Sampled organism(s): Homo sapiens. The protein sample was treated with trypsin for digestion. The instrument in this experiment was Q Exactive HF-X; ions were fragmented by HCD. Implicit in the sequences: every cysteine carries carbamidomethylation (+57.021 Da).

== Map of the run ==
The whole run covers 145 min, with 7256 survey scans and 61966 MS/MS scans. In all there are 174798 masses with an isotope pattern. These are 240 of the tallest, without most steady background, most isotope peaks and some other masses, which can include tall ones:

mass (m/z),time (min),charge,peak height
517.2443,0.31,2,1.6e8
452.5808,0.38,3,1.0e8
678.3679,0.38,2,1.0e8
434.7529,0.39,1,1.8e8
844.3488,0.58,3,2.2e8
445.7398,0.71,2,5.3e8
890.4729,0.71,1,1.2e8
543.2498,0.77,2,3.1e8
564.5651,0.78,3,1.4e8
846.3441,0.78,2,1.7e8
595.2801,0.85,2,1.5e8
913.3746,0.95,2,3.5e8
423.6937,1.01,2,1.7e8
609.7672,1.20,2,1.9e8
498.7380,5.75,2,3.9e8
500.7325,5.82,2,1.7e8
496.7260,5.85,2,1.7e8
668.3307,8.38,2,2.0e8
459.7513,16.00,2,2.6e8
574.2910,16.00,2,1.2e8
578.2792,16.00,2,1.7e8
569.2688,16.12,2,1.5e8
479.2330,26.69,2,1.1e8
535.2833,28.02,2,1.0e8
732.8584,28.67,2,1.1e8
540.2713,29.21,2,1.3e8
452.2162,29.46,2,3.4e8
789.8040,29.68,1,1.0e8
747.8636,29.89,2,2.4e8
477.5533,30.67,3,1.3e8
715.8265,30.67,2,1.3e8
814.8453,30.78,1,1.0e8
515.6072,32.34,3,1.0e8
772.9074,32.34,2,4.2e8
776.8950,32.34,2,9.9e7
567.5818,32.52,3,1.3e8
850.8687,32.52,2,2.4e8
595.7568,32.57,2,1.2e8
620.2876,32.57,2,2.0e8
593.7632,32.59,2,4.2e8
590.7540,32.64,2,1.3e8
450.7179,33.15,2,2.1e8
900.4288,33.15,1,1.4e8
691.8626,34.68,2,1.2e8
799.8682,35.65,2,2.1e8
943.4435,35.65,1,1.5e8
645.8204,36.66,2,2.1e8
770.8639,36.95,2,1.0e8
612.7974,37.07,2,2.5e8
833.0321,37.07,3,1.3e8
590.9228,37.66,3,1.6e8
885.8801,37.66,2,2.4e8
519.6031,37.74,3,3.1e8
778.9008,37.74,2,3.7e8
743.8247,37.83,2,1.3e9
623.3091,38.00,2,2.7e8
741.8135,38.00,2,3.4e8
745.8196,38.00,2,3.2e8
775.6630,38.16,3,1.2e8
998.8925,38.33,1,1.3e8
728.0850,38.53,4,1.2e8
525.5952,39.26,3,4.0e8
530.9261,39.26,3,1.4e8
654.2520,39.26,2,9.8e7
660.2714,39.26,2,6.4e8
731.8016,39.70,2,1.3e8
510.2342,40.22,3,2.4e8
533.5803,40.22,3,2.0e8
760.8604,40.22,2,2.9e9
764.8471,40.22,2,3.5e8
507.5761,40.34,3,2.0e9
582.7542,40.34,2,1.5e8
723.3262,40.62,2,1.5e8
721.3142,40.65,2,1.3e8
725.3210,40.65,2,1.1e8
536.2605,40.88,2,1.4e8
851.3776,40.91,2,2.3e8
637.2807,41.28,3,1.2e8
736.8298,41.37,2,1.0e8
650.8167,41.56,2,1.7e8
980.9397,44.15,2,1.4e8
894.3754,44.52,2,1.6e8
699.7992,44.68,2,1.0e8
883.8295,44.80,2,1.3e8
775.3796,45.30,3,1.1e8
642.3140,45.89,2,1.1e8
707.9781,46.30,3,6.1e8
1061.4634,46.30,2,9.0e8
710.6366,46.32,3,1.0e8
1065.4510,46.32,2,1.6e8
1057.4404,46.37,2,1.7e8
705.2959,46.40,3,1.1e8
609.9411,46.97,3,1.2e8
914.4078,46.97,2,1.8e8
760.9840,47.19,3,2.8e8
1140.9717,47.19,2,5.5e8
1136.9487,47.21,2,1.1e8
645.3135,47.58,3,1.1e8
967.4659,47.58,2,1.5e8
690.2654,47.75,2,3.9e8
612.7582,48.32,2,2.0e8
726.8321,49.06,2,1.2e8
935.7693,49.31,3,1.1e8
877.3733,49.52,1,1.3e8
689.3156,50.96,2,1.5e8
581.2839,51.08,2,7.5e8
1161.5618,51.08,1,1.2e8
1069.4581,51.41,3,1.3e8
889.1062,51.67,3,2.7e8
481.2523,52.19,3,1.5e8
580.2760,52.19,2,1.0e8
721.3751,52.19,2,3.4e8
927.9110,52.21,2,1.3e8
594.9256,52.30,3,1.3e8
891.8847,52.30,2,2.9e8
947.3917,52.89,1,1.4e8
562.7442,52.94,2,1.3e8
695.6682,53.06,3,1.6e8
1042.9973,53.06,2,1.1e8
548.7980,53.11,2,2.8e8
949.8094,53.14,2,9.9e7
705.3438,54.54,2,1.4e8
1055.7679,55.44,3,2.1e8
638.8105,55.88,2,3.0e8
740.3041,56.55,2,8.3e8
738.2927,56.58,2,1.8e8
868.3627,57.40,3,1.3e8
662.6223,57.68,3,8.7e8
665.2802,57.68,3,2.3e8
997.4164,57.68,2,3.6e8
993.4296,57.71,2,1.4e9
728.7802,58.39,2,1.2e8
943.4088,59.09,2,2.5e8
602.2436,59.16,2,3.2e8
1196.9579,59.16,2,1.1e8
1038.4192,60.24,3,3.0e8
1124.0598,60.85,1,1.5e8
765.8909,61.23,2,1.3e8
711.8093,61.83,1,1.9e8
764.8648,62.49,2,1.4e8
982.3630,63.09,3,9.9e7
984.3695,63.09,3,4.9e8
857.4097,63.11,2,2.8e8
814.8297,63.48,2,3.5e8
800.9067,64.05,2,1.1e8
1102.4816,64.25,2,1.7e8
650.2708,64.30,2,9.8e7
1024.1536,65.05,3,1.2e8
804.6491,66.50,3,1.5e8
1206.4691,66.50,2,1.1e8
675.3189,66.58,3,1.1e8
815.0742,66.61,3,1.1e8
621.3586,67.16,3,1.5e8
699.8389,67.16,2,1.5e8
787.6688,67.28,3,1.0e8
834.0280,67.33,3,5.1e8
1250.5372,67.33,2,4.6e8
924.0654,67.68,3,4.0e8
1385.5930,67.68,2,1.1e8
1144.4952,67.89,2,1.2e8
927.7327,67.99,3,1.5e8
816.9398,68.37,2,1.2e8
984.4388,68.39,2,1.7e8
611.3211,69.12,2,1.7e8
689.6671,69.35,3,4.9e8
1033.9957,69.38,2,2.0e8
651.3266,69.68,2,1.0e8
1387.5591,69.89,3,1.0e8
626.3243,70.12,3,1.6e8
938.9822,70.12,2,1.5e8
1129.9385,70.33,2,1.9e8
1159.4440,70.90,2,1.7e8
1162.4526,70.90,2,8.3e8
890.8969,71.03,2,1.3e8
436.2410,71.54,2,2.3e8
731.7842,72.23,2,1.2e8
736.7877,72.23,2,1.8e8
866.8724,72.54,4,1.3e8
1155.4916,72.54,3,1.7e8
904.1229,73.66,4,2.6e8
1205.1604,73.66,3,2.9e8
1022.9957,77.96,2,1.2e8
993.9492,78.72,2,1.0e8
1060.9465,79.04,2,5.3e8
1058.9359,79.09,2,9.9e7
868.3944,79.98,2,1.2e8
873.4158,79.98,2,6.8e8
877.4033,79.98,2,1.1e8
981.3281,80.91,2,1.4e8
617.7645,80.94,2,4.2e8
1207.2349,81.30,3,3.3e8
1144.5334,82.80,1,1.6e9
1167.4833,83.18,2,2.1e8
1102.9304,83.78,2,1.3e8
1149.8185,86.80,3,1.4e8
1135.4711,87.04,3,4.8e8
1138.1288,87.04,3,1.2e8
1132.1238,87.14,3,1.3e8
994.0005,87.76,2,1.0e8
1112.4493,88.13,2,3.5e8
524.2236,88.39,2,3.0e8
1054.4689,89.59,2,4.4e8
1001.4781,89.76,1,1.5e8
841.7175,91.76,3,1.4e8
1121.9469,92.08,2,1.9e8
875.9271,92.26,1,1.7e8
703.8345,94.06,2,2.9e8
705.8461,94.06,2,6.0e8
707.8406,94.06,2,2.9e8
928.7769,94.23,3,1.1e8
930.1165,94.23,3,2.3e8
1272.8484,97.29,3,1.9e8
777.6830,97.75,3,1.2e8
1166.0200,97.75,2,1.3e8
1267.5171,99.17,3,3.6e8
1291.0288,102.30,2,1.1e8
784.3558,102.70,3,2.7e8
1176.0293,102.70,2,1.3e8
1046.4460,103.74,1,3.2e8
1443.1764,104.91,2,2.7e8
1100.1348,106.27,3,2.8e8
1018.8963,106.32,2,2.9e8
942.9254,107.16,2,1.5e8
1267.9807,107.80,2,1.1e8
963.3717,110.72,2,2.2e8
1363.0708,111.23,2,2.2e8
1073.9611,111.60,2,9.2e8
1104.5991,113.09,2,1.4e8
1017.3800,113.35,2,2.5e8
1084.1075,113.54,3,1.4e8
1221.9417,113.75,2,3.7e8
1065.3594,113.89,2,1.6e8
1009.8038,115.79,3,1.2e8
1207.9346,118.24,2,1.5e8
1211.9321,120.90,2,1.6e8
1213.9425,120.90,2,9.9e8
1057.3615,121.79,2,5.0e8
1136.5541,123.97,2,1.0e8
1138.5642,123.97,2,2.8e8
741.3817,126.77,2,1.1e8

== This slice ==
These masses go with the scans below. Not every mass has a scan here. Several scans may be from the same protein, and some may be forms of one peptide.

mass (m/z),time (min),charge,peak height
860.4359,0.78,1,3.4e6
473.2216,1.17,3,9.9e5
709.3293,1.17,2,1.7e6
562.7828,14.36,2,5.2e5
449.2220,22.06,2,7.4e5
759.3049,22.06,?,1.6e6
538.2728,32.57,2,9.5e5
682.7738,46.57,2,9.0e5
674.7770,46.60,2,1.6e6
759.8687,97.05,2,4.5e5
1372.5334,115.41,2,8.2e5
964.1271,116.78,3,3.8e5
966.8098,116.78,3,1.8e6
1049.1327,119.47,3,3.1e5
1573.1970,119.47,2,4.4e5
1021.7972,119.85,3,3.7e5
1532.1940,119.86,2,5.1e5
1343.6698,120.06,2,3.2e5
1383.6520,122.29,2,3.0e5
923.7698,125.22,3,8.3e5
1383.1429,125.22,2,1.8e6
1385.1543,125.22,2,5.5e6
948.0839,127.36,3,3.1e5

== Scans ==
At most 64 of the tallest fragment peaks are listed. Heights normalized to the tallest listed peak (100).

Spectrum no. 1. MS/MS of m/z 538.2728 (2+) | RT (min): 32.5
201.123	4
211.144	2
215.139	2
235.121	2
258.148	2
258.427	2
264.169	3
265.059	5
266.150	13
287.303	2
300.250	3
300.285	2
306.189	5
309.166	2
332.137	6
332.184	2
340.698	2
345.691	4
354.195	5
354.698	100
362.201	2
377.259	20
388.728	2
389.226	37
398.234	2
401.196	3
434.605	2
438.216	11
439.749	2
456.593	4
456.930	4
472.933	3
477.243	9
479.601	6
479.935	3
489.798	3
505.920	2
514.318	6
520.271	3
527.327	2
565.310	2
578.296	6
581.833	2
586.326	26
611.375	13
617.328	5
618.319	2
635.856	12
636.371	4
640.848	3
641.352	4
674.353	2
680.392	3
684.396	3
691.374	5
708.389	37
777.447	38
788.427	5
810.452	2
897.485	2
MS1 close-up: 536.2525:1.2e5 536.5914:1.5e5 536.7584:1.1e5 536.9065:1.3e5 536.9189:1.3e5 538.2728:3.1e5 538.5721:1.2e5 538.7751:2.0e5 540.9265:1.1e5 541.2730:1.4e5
Rank 1: SLPS[Phospho]PHPVR[Label:13C(6)] [high]
Explained peaks: 377.26 = y3 | 514.32 = y4 | 611.38 = y5 | 306.19 = y5++ | 438.22 = y7++ | 201.12 = b2 | 680.39 = y6-H3PO4 | 340.70 = y6-H3PO4++ | 777.45 = y7-H3PO4 | 389.23 = y7-H3PO4++

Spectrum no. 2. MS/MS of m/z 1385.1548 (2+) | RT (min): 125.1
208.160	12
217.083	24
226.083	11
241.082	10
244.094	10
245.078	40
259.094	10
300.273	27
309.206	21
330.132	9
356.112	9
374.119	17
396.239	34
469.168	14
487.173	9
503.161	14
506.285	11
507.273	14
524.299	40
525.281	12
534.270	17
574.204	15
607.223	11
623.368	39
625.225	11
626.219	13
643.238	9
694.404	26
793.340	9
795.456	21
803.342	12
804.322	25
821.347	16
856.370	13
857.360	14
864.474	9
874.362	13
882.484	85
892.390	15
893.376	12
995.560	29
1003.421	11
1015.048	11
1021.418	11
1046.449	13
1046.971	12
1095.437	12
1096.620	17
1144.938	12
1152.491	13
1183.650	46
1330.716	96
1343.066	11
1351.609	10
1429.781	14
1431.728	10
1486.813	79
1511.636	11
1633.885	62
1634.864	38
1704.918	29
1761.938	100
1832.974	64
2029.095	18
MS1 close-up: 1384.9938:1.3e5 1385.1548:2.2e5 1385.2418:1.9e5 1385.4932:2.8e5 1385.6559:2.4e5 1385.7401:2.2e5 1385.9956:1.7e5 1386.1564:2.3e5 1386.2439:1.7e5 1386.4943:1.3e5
Rank 1: ENENSS[Phospho]PVAGAFGVFSTISTAVQSTGK[Label:2H(4)] [fairly high] / ENENS[Phospho]SPVAGAFGVFSTISTAVQSTGK[Label:2H(4)] [very low]
Explained peaks for the leading candidate: 208.16 = y2 | 309.21 = y3 | 396.24 = y4 | 524.30 = y5 | 623.37 = y6 | 694.40 = y7 | 795.46 = y8 | 882.48 = y9 | 995.56 = y10 | 1096.62 = y11 | 1183.65 = y12 | 1330.72 = y13 | 1429.78 = y14 | 1486.81 = y15 | 1633.89 = y16 | 1704.92 = y17 | 1761.94 = y18 | 1832.97 = y19 | 2029.10 = y21 | 1015.05 = y21++ | 244.09 = b2 | 487.17 = b4 | 574.20 = b5 | 506.29 = y5-H2O | 507.27 = y5-NH3 | 864.47 = y9-H2O | 226.08 = b2-H2O | 356.11 = b3-NH3 | 469.17 = b4-H2O | 643.24 = b6-H3PO4

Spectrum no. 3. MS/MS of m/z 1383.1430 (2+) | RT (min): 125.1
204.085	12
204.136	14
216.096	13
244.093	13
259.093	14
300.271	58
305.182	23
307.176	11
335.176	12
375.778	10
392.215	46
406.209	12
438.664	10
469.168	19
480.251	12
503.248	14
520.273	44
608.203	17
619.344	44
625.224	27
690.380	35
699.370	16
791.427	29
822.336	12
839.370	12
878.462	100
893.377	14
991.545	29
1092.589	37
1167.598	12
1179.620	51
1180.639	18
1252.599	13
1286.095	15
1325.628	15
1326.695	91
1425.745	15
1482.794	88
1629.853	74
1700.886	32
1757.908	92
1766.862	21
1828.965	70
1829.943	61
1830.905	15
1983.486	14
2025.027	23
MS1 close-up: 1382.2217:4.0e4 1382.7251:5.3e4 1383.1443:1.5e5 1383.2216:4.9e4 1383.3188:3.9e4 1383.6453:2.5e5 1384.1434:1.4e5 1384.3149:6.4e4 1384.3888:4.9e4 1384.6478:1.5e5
Against scan 2, this peptide measures about 4.02 Da lighter. Shared peaks include scan 2's b2. Shifted by that mass: that scan's y2 to 204.14, y3 to 305.18, y4 to 392.22, y5 to 520.27, y6 to 619.34.
Rank 1: ENENSS[Phospho]PVAGAFGVFSTISTAVQSTGK [medium] / ENENS[Phospho]SPVAGAFGVFSTISTAVQSTGK [very low]
Explained peaks for the leading candidate: 204.14 = y2 | 305.18 = y3 | 392.22 = y4 | 520.27 = y5 | 619.34 = y6 | 690.38 = y7 | 791.43 = y8 | 878.46 = y9 | 991.55 = y10 | 1092.59 = y11 | 1179.62 = y12 | 1326.70 = y13 | 1425.75 = y14 | 1482.79 = y15 | 1629.85 = y16 | 1700.89 = y17 | 1757.91 = y18 | 1828.97 = y19 | 244.09 = b2 | 503.25 = y5-NH3 | 1252.60 = y25-H2O++ | 469.17 = b4-H2O | 216.10 = a2

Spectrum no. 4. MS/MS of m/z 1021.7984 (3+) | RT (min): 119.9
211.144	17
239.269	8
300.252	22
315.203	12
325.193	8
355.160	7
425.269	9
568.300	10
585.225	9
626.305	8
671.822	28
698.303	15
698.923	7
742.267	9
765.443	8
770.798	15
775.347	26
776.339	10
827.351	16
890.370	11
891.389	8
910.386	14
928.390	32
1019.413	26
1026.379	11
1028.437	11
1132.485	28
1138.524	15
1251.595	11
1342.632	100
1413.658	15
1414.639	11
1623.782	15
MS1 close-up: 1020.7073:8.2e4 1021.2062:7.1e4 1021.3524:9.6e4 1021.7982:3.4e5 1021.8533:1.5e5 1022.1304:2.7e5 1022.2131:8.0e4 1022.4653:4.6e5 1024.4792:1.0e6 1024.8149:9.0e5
Rank 1: [Acetyl]-S[Phospho]DKDDIETPLLTEAAPILEDGNCEPAK [high]
Explained peaks: 315.20 = y3 | 775.35 = y7 | 890.37 = y8 | 1019.41 = y9 | 1132.49 = y10 | 1342.63 = y12 | 671.82 = y12++ | 1413.66 = y13 | 1026.38 = b8 | 355.16 = b3-H3PO4 | 585.23 = b5-H3PO4 | 698.30 = b6-H3PO4 | 827.35 = b7-H3PO4 | 928.39 = b8-H3PO4 | 1138.52 = b10-H3PO4 | 626.31 = b11-H3PO4++ | 1623.78 = b15-H3PO4 | 1414.64 = b25-H2O++ | 211.14 = internal PL | 568.30 = internal PILED

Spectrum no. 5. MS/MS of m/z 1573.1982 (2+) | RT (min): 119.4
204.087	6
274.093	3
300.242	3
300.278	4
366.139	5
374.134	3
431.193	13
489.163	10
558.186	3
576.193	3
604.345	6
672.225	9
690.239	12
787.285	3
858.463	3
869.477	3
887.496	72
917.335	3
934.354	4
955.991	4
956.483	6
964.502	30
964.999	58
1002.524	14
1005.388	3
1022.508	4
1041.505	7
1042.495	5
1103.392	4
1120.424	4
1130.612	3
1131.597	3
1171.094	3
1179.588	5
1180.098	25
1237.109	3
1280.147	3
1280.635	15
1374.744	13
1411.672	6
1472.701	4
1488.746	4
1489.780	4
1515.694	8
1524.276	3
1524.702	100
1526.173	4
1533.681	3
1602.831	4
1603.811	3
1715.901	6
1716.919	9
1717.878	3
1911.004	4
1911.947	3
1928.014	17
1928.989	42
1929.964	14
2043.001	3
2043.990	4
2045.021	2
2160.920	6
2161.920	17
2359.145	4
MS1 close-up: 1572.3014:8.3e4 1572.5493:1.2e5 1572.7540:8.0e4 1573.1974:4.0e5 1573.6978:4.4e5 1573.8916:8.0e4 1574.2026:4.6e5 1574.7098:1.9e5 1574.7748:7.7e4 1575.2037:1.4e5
Rank 1: [Acetyl]-S[Phospho]DFDSNPFADPDLNNPFKDPSVTQVTR [high]
Explained peaks: 604.35 = y5 | 887.50 = y8 | 1002.52 = y9 | 1130.61 = y10 | 1374.74 = y12 | 1602.83 = y14 | 1715.90 = y15 | 858.46 = y15++ | 1928.01 = y17 | 964.50 = y17++ | 2043.00 = y18 | 1179.59 = y21++ | 1280.15 = y23++ | 1103.39 = b9 | 869.48 = y8-H2O | 955.99 = y17-NH3++ | 1171.09 = y21-NH3++ | 374.13 = b3-H3PO4 | 489.16 = b4-H3PO4 | 576.19 = b5-H3PO4 | 690.24 = b6-H3PO4 | 787.29 = b7-H3PO4 | 934.35 = b8-H3PO4 | 1005.39 = b9-H3PO4 | 1120.42 = b10-H3PO4 | 2160.92 = b19-H3PO4 | 431.19 = internal PFAD | 965.00 = y17++ isotope | 1716.92 = y15 isotope | 2043.99 = y18 isotope

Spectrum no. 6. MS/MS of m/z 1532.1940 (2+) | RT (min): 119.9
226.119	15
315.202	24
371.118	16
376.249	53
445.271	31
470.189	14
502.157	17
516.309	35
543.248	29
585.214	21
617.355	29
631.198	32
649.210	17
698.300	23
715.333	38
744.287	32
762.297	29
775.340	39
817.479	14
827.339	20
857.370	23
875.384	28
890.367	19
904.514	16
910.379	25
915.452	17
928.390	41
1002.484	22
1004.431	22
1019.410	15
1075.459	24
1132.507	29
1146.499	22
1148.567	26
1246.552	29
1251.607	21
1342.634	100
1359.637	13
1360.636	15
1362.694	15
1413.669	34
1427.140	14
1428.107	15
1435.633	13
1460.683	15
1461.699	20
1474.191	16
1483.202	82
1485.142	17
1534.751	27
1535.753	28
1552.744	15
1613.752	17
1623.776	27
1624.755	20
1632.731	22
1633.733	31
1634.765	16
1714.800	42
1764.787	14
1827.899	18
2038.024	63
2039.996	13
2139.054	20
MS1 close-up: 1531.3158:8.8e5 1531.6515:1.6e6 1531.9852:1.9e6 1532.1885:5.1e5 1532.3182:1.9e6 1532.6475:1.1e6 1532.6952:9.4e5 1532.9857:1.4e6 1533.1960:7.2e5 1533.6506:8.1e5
The same neutral mass as scan 4, in a different charge state and at about the same time. The peaks in common include that scan's y3, y7, y8, y9, y10, y12 and y13.
Rank 1: [Acetyl]-S[Phospho]DKDDIETPLLTEAAPILEDGNCEPAK [high]
Explained peaks: 315.20 = y3 | 775.34 = y7 | 890.37 = y8 | 1019.41 = y9 | 1132.51 = y10 | 1342.63 = y12 | 1413.67 = y13 | 1613.75 = y15 | 1714.80 = y16 | 1827.90 = y17 | 2038.02 = y19 | 2139.05 = y20 | 470.19 = b4-H3PO4 | 585.21 = b5-H3PO4 | 698.30 = b6-H3PO4 | 827.34 = b7-H3PO4 | 928.39 = b8-H3PO4 | 1251.61 = b11-H3PO4 | 1552.74 = b14-H3PO4 | 1623.78 = b15-H3PO4 | 1483.20 = precursor-H3PO4++

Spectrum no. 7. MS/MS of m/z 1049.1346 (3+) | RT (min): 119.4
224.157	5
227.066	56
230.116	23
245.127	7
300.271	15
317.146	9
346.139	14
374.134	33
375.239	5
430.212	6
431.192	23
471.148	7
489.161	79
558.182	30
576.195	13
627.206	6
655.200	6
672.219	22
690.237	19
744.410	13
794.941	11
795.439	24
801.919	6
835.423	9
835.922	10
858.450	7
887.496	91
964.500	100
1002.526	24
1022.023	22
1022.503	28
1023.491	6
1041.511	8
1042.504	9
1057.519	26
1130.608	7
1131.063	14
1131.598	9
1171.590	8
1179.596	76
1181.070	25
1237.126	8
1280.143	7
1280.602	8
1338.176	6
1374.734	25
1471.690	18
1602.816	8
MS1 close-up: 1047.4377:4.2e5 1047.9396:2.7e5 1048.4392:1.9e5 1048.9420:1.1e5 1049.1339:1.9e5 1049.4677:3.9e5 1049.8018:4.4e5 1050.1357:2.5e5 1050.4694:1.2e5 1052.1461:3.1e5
Same neutral mass as scan 5, in a different charge state and at about the same time. Shared peaks include scan 5's y9, y10, y12, y14, y15++, y17++, y21++ and y23++.
Rank 1: [Acetyl]-S[Phospho]DFDSNPFADPDLNNPFKDPSVTQVTR [high]
Explained peaks: 375.24 = y3 | 887.50 = y8 | 1002.53 = y9 | 1130.61 = y10 | 1374.73 = y12 | 1602.82 = y14 | 801.92 = y14++ | 858.45 = y15++ | 964.50 = y17++ | 1022.02 = y18++ | 1057.52 = y19++ | 1131.06 = y20++ | 1179.60 = y21++ | 1280.14 = y23++ | 227.07 = b2-H3PO4 | 374.13 = b3-H3PO4 | 489.16 = b4-H3PO4 | 576.20 = b5-H3PO4 | 690.24 = b6-H3PO4 | 230.12 = internal TQ | 245.13 = internal PF | 430.21 = internal NPFA | 431.19 = internal PFAD

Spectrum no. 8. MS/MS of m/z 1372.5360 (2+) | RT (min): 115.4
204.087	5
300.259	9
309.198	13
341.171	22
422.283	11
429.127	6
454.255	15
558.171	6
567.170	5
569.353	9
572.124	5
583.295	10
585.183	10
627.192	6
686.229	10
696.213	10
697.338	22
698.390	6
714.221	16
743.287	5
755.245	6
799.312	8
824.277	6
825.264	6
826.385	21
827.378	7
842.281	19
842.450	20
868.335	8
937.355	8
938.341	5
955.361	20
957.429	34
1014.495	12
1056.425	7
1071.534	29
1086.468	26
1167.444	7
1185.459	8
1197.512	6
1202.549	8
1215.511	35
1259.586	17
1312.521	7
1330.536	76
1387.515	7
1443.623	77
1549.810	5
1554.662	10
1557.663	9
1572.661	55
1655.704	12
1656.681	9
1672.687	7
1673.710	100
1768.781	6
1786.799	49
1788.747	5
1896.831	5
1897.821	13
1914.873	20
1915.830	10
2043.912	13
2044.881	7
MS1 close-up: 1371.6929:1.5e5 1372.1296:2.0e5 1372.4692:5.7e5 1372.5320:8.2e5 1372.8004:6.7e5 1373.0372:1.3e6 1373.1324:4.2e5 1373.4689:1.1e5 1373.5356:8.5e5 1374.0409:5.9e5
Rank 1: SSS[Phospho]DDEEQLTELDEEMENEICR[Label:13C(6)] [low] / SS[Phospho]SDDEEQLTELDEEMENEICR[Label:13C(6)] [low] / S[Phospho]SSDDEEQLTELDEEMENEICR[Label:13C(6)] [very low]
Explained peaks for the leading candidate: 341.17 = y2 | 454.26 = y3 | 583.30 = y4 | 697.34 = y5 | 826.39 = y6 | 957.43 = y7 | 1086.47 = y8 | 1215.51 = y9 | 1330.54 = y10 | 1443.62 = y11 | 1572.66 = y12 | 1673.71 = y13 | 1786.80 = y14 | 1914.87 = y15 | 2043.91 = y16 | 572.12 = b5 | 1197.51 = y9-H2O | 1312.52 = y10-H2O | 1554.66 = y12-H2O | 1655.70 = y13-H2O | 1656.68 = y13-NH3 | 1768.78 = y14-H2O | 1896.83 = y15-H2O | 1897.82 = y15-NH3

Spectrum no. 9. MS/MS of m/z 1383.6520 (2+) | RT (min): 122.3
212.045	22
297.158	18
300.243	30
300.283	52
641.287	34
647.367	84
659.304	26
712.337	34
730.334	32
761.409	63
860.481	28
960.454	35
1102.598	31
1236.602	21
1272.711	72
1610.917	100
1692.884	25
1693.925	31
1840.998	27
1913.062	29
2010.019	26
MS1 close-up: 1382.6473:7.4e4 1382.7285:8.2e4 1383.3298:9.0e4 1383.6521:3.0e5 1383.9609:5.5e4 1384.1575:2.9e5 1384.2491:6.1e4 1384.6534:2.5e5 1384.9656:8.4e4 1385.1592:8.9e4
Rank 1: SS[Phospho]GTASSVAFT[Phospho]PLQGLEIVNPQAAEK[Label:2H(4)] [very low] / S[Phospho]SGTASSVAFT[Phospho]PLQGLEIVNPQAAEK[Label:2H(4)] [very low] / SSGTAS[Phospho]SVAFT[Phospho]PLQGLEIVNPQAAEK[Label:2H(4)] [very low] / SSGTASS[Phospho]VAFT[Phospho]PLQGLEIVNPQAAEK[Label:2H(4)] [very low]
Explained peaks for the leading candidate: 647.37 = y6 | 761.41 = y7 | 860.48 = y8 | 1102.60 = y10 | 1272.71 = y12 | 1610.92 = y15 | 2010.02 = y18 | 1693.93 = y16-H3PO4 | 1841.00 = y17-H3PO4 | 659.30 = b8-H3PO4 | 730.33 = b9-H3PO4 | 297.16 = internal PQA

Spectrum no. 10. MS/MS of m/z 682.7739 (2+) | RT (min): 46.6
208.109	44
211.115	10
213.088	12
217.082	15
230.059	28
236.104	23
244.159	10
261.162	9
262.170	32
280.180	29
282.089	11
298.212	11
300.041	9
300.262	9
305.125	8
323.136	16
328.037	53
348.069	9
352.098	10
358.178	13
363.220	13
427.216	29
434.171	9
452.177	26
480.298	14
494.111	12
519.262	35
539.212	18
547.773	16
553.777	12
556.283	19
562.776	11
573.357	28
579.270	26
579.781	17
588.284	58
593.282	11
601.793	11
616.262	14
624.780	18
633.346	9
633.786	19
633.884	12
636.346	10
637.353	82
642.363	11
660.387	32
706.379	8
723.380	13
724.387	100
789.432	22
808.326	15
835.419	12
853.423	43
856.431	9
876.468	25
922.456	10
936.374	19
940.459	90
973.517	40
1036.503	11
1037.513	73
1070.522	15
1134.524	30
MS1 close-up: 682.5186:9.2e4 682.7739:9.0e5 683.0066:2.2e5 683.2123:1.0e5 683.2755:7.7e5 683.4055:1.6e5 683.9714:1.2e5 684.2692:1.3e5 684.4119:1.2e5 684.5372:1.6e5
Rank 1: CS[Phospho]PSESPLM[Oxidation]EK[Label:2H(4)] [high]
Explained peaks: 280.18 = y2 | 427.22 = y3 | 637.35 = y5 | 724.39 = y6 | 853.42 = y7 | 940.46 = y8 | 1037.51 = y9 | 519.26 = y9++ | 328.04 = b2 | 262.17 = y2-H2O | 363.22 = y3-CH4SO | 573.36 = y5-CH4SO | 660.39 = y6-CH4SO | 706.38 = y6-H2O | 789.43 = y7-CH4SO | 835.42 = y7-H2O | 922.46 = y8-H2O | 973.52 = y9-CH4SO | 553.78 = y10-H3PO4++ | 230.06 = b2-H3PO4 | 494.11 = b4-H2O | 300.04 = a2 | 633.79 = precursor-H3PO4++ | 217.08 = internal SE | 358.18 = internal PLM[Oxidation]

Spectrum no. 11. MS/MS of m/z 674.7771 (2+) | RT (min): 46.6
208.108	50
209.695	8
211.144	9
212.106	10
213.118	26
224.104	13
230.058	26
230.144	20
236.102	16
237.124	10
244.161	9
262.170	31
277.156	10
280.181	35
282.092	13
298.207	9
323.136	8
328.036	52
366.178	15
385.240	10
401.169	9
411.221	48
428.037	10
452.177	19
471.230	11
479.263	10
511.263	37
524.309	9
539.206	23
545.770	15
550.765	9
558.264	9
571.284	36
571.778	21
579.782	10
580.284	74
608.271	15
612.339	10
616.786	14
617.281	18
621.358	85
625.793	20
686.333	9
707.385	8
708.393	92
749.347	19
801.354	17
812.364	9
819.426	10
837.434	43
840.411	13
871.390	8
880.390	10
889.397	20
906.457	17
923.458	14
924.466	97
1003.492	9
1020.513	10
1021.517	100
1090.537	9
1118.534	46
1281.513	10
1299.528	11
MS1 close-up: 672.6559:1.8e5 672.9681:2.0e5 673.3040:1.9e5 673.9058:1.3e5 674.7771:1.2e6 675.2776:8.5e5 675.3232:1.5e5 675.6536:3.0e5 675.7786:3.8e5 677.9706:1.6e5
Relative to scan 10, the neutral mass is about 15.99 Da lighter. The peaks in common include scan 10's b2 and y2. Shifted by that mass: that scan's y3 to 411.22, y5 to 621.36, y6 to 708.39, y7 to 837.43, y8 to 924.47.
Rank 1: CS[Phospho]PSESPLMEK[Label:2H(4)] [high]
Explained peaks: 280.18 = y2 | 411.22 = y3 | 524.31 = y4 | 621.36 = y5 | 708.39 = y6 | 837.43 = y7 | 924.47 = y8 | 1021.52 = y9 | 511.26 = y9++ | 328.04 = b2 | 262.17 = y2-H2O | 819.43 = y7-H2O | 906.46 = y8-H2O | 1090.54 = y10-H3PO4 | 545.77 = y10-H3PO4++ | 230.06 = b2-H3PO4 | 625.79 = precursor-H3PO4++ | 211.14 = internal PL | 401.17 = internal PSES | 471.23 = internal PLME

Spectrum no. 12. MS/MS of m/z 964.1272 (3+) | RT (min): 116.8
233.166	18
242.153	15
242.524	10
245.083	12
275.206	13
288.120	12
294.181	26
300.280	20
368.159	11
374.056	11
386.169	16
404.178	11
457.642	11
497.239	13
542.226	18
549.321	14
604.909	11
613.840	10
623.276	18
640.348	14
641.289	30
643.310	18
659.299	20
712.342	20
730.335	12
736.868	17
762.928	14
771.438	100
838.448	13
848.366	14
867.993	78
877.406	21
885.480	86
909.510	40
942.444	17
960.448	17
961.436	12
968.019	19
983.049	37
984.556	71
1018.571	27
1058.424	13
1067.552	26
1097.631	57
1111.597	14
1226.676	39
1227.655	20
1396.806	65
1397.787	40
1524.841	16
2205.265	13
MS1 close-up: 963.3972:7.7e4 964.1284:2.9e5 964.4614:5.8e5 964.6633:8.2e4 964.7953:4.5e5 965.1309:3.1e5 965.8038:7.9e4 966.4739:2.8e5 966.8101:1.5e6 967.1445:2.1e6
Rank 1: SSGTAS[Phospho]SVAFT[Phospho]PLQGLEIVNPQAAEKK [low] / SSGTASS[Phospho]VAFT[Phospho]PLQGLEIVNPQAAEKK [very low] / S[Phospho]SGTASSVAFT[Phospho]PLQGLEIVNPQAAEKK [very low] / SS[Phospho]GTASSVAFT[Phospho]PLQGLEIVNPQAAEKK [very low]
Explained peaks for the leading candidate: 275.21 = y2 | 771.44 = y7 | 885.48 = y8 | 984.56 = y9 | 1097.63 = y10 | 549.32 = y10++ | 1226.68 = y11 | 613.84 = y11++ | 1524.84 = y14 | 762.93 = y14++ | 867.99 = y16++ | 1067.55 = y19++ | 404.18 = b5 | 909.51 = y17-H3PO4++ | 983.05 = y18-H3PO4++ | 1018.57 = y19-H3PO4++ | 386.17 = b5-H2O | 659.30 = b8-H3PO4 | 730.34 = b9-H3PO4 | 877.41 = b10-H3PO4 | 1058.42 = b11-H3PO4 | 497.24 = internal PQAAE

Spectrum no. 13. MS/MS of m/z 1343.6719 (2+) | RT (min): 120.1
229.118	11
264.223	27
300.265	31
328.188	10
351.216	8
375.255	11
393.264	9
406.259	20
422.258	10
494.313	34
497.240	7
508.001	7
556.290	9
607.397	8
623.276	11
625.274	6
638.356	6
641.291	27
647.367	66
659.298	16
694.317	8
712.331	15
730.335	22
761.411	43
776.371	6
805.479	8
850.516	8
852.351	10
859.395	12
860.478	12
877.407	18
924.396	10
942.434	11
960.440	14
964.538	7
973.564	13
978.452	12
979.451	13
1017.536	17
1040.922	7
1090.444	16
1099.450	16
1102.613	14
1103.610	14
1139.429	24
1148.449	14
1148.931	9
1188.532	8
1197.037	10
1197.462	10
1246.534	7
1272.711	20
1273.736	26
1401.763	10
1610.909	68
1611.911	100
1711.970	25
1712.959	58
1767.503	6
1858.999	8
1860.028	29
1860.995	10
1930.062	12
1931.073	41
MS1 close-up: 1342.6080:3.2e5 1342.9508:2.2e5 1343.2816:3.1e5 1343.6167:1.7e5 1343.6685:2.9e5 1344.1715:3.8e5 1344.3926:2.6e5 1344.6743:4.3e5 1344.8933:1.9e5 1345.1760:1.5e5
Rank 1: S[Phospho]SGTASSVAFTPLQGLEIVNPQAAEK[Label:2H(4)] [medium]
Explained peaks: 351.22 = y3 | 422.26 = y4 | 647.37 = y6 | 761.41 = y7 | 860.48 = y8 | 973.56 = y9 | 1102.61 = y10 | 1272.71 = y12 | 1610.91 = y15 | 1711.97 = y16 | 1930.06 = y18 | 659.30 = b8-H3PO4 | 730.34 = b9-H3PO4 | 877.41 = b10-H3PO4 | 978.45 = b11-H3PO4 | 497.24 = internal PQAAE | 638.36 = internal PLQGLE | 979.45 = b11-H3PO4 isotope | 1103.61 = y10 isotope | 1611.91 = y15 isotope

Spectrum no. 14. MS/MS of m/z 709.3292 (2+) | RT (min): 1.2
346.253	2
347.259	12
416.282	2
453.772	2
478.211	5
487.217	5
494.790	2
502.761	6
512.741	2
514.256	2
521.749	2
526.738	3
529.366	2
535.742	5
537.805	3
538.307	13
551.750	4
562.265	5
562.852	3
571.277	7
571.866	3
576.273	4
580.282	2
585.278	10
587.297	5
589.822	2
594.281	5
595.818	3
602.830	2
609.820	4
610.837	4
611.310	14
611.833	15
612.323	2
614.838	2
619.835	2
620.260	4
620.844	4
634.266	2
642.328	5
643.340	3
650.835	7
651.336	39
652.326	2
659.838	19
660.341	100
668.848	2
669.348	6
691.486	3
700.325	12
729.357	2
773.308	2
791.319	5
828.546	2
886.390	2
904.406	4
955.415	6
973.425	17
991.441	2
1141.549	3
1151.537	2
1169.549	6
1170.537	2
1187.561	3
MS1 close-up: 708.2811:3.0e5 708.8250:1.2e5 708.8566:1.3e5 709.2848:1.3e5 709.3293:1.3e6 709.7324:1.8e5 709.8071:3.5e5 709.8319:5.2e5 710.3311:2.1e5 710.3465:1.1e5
Rank 1: EDSCHR[Label:13C(6)]LS[Phospho]PVK[Label:2H(4)] [high]
Explained peaks: 347.26 = y3 | 514.26 = y4 | 587.30 = y9++ | 791.32 = b6 | 904.41 = b7 | 634.27 = b10++ | 416.28 = y4-H3PO4 | 529.37 = y5-H3PO4 | 691.49 = y6-H3PO4 | 828.55 = y7-H3PO4 | 494.79 = y8-H3PO4++ | 538.31 = y9-H3PO4++ | 595.82 = y10-H3PO4++ | 773.31 = b6-H2O | 886.39 = b7-H2O | 973.43 = b8-H3PO4 | 487.22 = b8-H3PO4++ | 535.74 = b9-H3PO4++ | 1169.55 = b10-H3PO4 | 585.28 = b10-H3PO4++ | 660.34 = precursor-H3PO4++ | 700.33 = precursor-H2O++

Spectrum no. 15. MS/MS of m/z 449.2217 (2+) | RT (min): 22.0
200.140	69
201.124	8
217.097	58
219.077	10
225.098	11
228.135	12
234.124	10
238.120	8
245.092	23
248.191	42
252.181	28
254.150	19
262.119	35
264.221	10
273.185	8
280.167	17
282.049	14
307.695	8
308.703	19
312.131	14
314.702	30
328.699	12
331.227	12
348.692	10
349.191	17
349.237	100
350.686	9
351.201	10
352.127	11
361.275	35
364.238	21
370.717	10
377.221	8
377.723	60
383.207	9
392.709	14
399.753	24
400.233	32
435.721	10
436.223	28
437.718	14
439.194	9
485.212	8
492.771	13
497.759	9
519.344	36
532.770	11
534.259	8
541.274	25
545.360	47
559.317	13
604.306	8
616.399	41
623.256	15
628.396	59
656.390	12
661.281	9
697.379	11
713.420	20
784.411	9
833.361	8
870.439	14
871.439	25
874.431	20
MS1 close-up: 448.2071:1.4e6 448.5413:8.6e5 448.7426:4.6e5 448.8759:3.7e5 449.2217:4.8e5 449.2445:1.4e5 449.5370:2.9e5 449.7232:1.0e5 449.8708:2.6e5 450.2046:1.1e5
Rank 1: NS[Phospho]PASPLK[Label:2H(4)] [very low]
Explained peaks: 264.22 = y2 | 361.28 = y3 | 519.34 = y5 | 616.40 = y6 | 308.70 = y6++ | 282.05 = b2 | 439.19 = b5-H3PO4 | 400.23 = precursor-H3PO4++

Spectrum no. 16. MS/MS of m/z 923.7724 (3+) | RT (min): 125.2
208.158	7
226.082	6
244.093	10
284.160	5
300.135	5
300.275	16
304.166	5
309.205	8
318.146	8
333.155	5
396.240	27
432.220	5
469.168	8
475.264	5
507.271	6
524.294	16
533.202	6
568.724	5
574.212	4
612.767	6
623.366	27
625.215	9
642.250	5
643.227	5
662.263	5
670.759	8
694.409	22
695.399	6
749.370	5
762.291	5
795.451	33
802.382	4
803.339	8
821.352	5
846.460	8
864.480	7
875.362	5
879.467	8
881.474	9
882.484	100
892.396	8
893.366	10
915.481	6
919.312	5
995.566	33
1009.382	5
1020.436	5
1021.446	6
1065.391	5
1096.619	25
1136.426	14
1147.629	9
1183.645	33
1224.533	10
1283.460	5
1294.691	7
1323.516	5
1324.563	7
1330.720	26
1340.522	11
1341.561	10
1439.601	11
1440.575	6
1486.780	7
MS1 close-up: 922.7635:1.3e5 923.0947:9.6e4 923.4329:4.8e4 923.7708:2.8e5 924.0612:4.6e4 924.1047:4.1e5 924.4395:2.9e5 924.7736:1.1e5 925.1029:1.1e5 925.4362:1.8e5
Same neutral mass as scan 2, in a different charge state and at about the same time. Shared peaks include that scan's y6, y7, y8, y9, y10, y11, y12 and y13.
Rank 1: ENENSS[Phospho]PVAGAFGVFSTISTAVQSTGK[Label:2H(4)] [fairly high] / ENENS[Phospho]SPVAGAFGVFSTISTAVQSTGK[Label:2H(4)] [very low]
Explained peaks for the leading candidate: 208.16 = y2 | 309.21 = y3 | 396.24 = y4 | 524.29 = y5 | 623.37 = y6 | 694.41 = y7 | 795.45 = y8 | 882.48 = y9 | 995.57 = y10 | 1096.62 = y11 | 1183.65 = y12 | 1330.72 = y13 | 1486.78 = y15 | 881.47 = y18++ | 244.09 = b2 | 574.21 = b5 | 1065.39 = b10 | 1136.43 = b11 | 1340.52 = b13 | 1439.60 = b14 | 507.27 = y5-NH3 | 864.48 = y9-H2O | 226.08 = b2-H2O | 469.17 = b4-H2O | 643.23 = b6-H3PO4 | 919.31 = b8-H2O | 304.17 = internal FGV | 333.16 = internal GAFG

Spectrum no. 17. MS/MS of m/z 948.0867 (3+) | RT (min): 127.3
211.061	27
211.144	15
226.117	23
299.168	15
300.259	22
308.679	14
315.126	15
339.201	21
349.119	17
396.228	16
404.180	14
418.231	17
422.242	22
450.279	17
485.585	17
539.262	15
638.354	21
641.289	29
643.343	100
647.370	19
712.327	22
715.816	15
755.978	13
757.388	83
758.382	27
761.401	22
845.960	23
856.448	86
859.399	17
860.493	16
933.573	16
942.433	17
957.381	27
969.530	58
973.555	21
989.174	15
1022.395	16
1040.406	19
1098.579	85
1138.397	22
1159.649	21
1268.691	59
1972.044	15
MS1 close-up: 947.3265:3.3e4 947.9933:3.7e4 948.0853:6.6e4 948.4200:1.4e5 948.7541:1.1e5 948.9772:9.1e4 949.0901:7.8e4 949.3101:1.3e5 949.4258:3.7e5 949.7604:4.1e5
Rank 1: SSGTAS[Phospho]S[Phospho]VAFT[Phospho]PLQGLEIVNPQAAEK [very low] / S[Phospho]SGTASS[Phospho]VAFT[Phospho]PLQGLEIVNPQAAEK [very low] / S[Phospho]SGTAS[Phospho]SVAFT[Phospho]PLQGLEIVNPQAAEK [very low] / SS[Phospho]GTASS[Phospho]VAFT[Phospho]PLQGLEIVNPQAAEK [very low]
Explained peaks for the leading candidate: 418.23 = y4 | 643.34 = y6 | 757.39 = y7 | 856.45 = y8 | 969.53 = y9 | 1098.58 = y10 | 1268.69 = y12 | 404.18 = b5 | 315.13 = b4-H2O | 957.38 = b10-H3PO4 | 1138.40 = b11-H3PO4 | 211.14 = internal PL | 226.12 = internal PQ | 339.20 = internal PLQ | 396.23 = internal PLQG | 638.35 = internal PLQGLE

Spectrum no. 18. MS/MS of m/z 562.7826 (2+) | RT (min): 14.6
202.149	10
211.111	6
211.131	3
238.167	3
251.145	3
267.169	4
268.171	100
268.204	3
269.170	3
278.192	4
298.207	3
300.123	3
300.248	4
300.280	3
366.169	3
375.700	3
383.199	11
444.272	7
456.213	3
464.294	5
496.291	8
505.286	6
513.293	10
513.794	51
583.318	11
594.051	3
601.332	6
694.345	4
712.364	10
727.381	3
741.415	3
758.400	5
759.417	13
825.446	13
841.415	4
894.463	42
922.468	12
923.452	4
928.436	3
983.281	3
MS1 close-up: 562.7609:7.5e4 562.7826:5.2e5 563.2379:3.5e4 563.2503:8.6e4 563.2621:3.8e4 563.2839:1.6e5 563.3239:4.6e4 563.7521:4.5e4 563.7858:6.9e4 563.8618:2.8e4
Rank 1: S[Phospho]K[Label:2H(4)]ISEEVSR[Label:13C(6)] [fairly high]
Explained peaks: 268.17 = y2 | 496.29 = y4 | 712.36 = y6 | 825.45 = y7 | 300.12 = b2 | 251.15 = y2-NH3 | 694.35 = y6-H2O | 202.15 = b2-H3PO4 | 759.42 = b7-H3PO4 | 513.79 = precursor-H3PO4++

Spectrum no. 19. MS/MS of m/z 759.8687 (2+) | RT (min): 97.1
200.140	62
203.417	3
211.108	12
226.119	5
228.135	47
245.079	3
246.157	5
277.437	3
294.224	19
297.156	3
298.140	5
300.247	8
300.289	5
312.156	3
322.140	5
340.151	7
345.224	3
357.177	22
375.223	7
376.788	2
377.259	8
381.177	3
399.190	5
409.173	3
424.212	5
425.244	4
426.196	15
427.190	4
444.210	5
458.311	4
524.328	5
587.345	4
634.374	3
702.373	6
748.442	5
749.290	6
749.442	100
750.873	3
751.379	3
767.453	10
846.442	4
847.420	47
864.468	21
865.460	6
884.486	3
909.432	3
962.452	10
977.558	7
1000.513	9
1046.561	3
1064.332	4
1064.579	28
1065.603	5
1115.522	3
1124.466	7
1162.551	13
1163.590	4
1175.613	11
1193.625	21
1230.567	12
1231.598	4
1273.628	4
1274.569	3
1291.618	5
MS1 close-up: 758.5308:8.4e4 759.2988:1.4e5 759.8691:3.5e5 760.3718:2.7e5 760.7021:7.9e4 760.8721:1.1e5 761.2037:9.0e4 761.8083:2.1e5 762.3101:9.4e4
Rank 1: NLESIDPQFT[Phospho]IR[Label:13C(6)] [high]
Explained peaks: 294.22 = y2 | 847.42 = y6 | 424.21 = y6++ | 962.45 = y7 | 1162.55 = y9 | 1291.62 = y10 | 228.14 = b2 | 357.18 = b3 | 444.21 = b4 | 377.26 = y3-H3PO4 | 524.33 = y4-H3PO4 | 749.44 = y6-H3PO4 | 375.22 = y6-H3PO4++ | 864.47 = y7-H3PO4 | 977.56 = y8-H3PO4 | 1064.58 = y9-H3PO4 | 1193.63 = y10-H3PO4 | 1274.57 = y10-NH3 | 211.11 = b2-NH3 | 340.15 = b3-NH3 | 426.20 = b4-H2O | 427.19 = b4-NH3 | 200.14 = a2 | 750.87 = precursor-H2O++ | 226.12 = internal PQ | 751.38 = precursor-H2O++ isotope

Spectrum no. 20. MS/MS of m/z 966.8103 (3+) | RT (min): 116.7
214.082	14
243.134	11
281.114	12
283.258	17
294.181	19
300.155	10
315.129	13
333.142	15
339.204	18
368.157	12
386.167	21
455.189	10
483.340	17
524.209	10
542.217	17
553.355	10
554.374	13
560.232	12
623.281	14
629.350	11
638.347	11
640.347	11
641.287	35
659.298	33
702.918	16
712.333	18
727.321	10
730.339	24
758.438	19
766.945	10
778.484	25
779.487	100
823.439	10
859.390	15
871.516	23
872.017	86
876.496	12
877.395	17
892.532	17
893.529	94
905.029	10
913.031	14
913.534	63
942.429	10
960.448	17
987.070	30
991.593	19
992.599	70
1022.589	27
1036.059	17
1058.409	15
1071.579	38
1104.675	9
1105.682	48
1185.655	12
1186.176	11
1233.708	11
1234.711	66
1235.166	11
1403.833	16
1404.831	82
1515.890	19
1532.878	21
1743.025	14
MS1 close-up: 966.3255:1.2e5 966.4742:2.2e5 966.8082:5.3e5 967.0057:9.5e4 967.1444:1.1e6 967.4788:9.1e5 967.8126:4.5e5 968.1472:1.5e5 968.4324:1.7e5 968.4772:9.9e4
Rank 1: SSGTAS[Phospho]SVAFT[Phospho]PLQGLEIVNPQAAEK[Label:2H(4)]K[Label:2H(4)] [low] / SSGTASS[Phospho]VAFT[Phospho]PLQGLEIVNPQAAEK[Label:2H(4)]K[Label:2H(4)] [low]
Explained peaks for the leading candidate: 283.26 = y2 | 483.34 = y4 | 554.37 = y5 | 779.49 = y7 | 893.53 = y8 | 992.60 = y9 | 1105.68 = y10 | 1404.83 = y13 | 702.92 = y13++ | 1532.88 = y14 | 766.95 = y14++ | 1743.03 = y16 | 872.02 = y16++ | 1036.06 = y18++ | 1071.58 = y19++ | 333.14 = b4 | 876.50 = y8-NH3 | 758.44 = y14-NH3++ | 913.53 = y17-H3PO4++ | 987.07 = y18-H3PO4++ | 1022.59 = y19-H3PO4++ | 214.08 = b3-H2O | 315.13 = b4-H2O | 386.17 = b5-H2O | 560.23 = b7-H3PO4 | 659.30 = b8-H3PO4 | 730.34 = b9-H3PO4 | 243.13 = internal LE | 300.16 = internal GLE | 339.20 = internal PLQ | 638.35 = internal PLQGLE

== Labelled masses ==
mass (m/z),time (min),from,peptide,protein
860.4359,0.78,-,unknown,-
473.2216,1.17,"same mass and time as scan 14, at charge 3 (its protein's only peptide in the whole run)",EDSCHR[Label:13C(6)]LS[Phospho]PVK[Label:2H(4)],LRCH1 (rests on one peptide)
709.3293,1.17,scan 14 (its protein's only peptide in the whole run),EDSCHR[Label:13C(6)]LS[Phospho]PVK[Label:2H(4)],LRCH1 (rests on one peptide)
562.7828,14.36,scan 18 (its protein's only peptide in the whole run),S[Phospho]K[Label:2H(4)]ISEEVSR[Label:13C(6)],CENPE (rests on one peptide)
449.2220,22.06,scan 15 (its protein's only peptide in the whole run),NS[Phospho]PASPLK[Label:2H(4)] (only a guess),"AKAP10, if the peptide is right (rests on one peptide)"
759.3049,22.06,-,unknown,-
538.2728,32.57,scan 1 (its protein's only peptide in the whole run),SLPS[Phospho]PHPVR[Label:13C(6)],CENPE (rests on one peptide)
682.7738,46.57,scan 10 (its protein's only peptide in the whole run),CS[Phospho]PSESPLM[Oxidation]EK[Label:2H(4)],SLC20A1 (rests on one peptide)
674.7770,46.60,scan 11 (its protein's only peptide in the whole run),CS[Phospho]PSESPLMEK[Label:2H(4)],SLC20A1 (rests on one peptide)
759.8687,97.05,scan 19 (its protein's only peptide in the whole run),NLESIDPQFT[Phospho]IR[Label:13C(6)],LRCH1 (rests on one peptide)
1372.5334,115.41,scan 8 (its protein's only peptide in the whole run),SSS[Phospho]DDEEQLTELDEEMENEICR[Label:13C(6)] (site uncertain),SAAL1 (rests on one peptide)
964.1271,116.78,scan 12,SSGTAS[Phospho]SVAFT[Phospho]PLQGLEIVNPQAAEKK (site uncertain),PRPF31
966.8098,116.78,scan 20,SSGTAS[Phospho]SVAFT[Phospho]PLQGLEIVNPQAAEK[Label:2H(4)]K[Label:2H(4)] (site uncertain),PRPF31
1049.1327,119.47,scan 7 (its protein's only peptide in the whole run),[Acetyl]-S[Phospho]DFDSNPFADPDLNNPFKDPSVTQVTR,SCAMP1 (rests on one peptide)
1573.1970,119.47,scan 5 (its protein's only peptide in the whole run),[Acetyl]-S[Phospho]DFDSNPFADPDLNNPFKDPSVTQVTR,SCAMP1 (rests on one peptide)
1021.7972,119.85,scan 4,[Acetyl]-S[Phospho]DKDDIETPLLTEAAPILEDGNCEPAK,FAM114A2
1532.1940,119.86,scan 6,[Acetyl]-S[Phospho]DKDDIETPLLTEAAPILEDGNCEPAK,FAM114A2
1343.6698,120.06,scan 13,S[Phospho]SGTASSVAFTPLQGLEIVNPQAAEK[Label:2H(4)] (uncertain),"PRPF31, if the peptide is right"
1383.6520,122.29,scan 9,SS[Phospho]GTASSVAFT[Phospho]PLQGLEIVNPQAAEK[Label:2H(4)] (only a guess),"PRPF31, if the peptide is right"
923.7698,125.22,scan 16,ENENSS[Phospho]PVAGAFGVFSTISTAVQSTGK[Label:2H(4)] (site uncertain),FAM114A2
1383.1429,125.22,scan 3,ENENSS[Phospho]PVAGAFGVFSTISTAVQSTGK (site uncertain),FAM114A2
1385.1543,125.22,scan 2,ENENSS[Phospho]PVAGAFGVFSTISTAVQSTGK[Label:2H(4)] (site uncertain),FAM114A2
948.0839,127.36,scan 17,SSGTAS[Phospho]S[Phospho]VAFT[Phospho]PLQGLEIVNPQAAEK (only a guess),"PRPF31, if the peptide is right"

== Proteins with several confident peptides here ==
- Scans 1 and 18: 2 peptides of Centromere-associated protein E (CENPE, Q02224). These scans cover residues 985-993 and 2651-2659 of its 2701 residues.
- Scans 2, 3, 4, 6 and 16: 2 peptides of Protein FAM114A2 (FAM114A2, Q9NRY5). These scans cover residues 2-28 and 141-167 of its 505 residues.
- Scans 14 and 19: 2 peptides of Leucine-rich repeat and calponin homology domain-containing protein 1 (LRCH1, Q9Y2L9). These scans cover residues 363-373 and 559-570 of its 728 residues.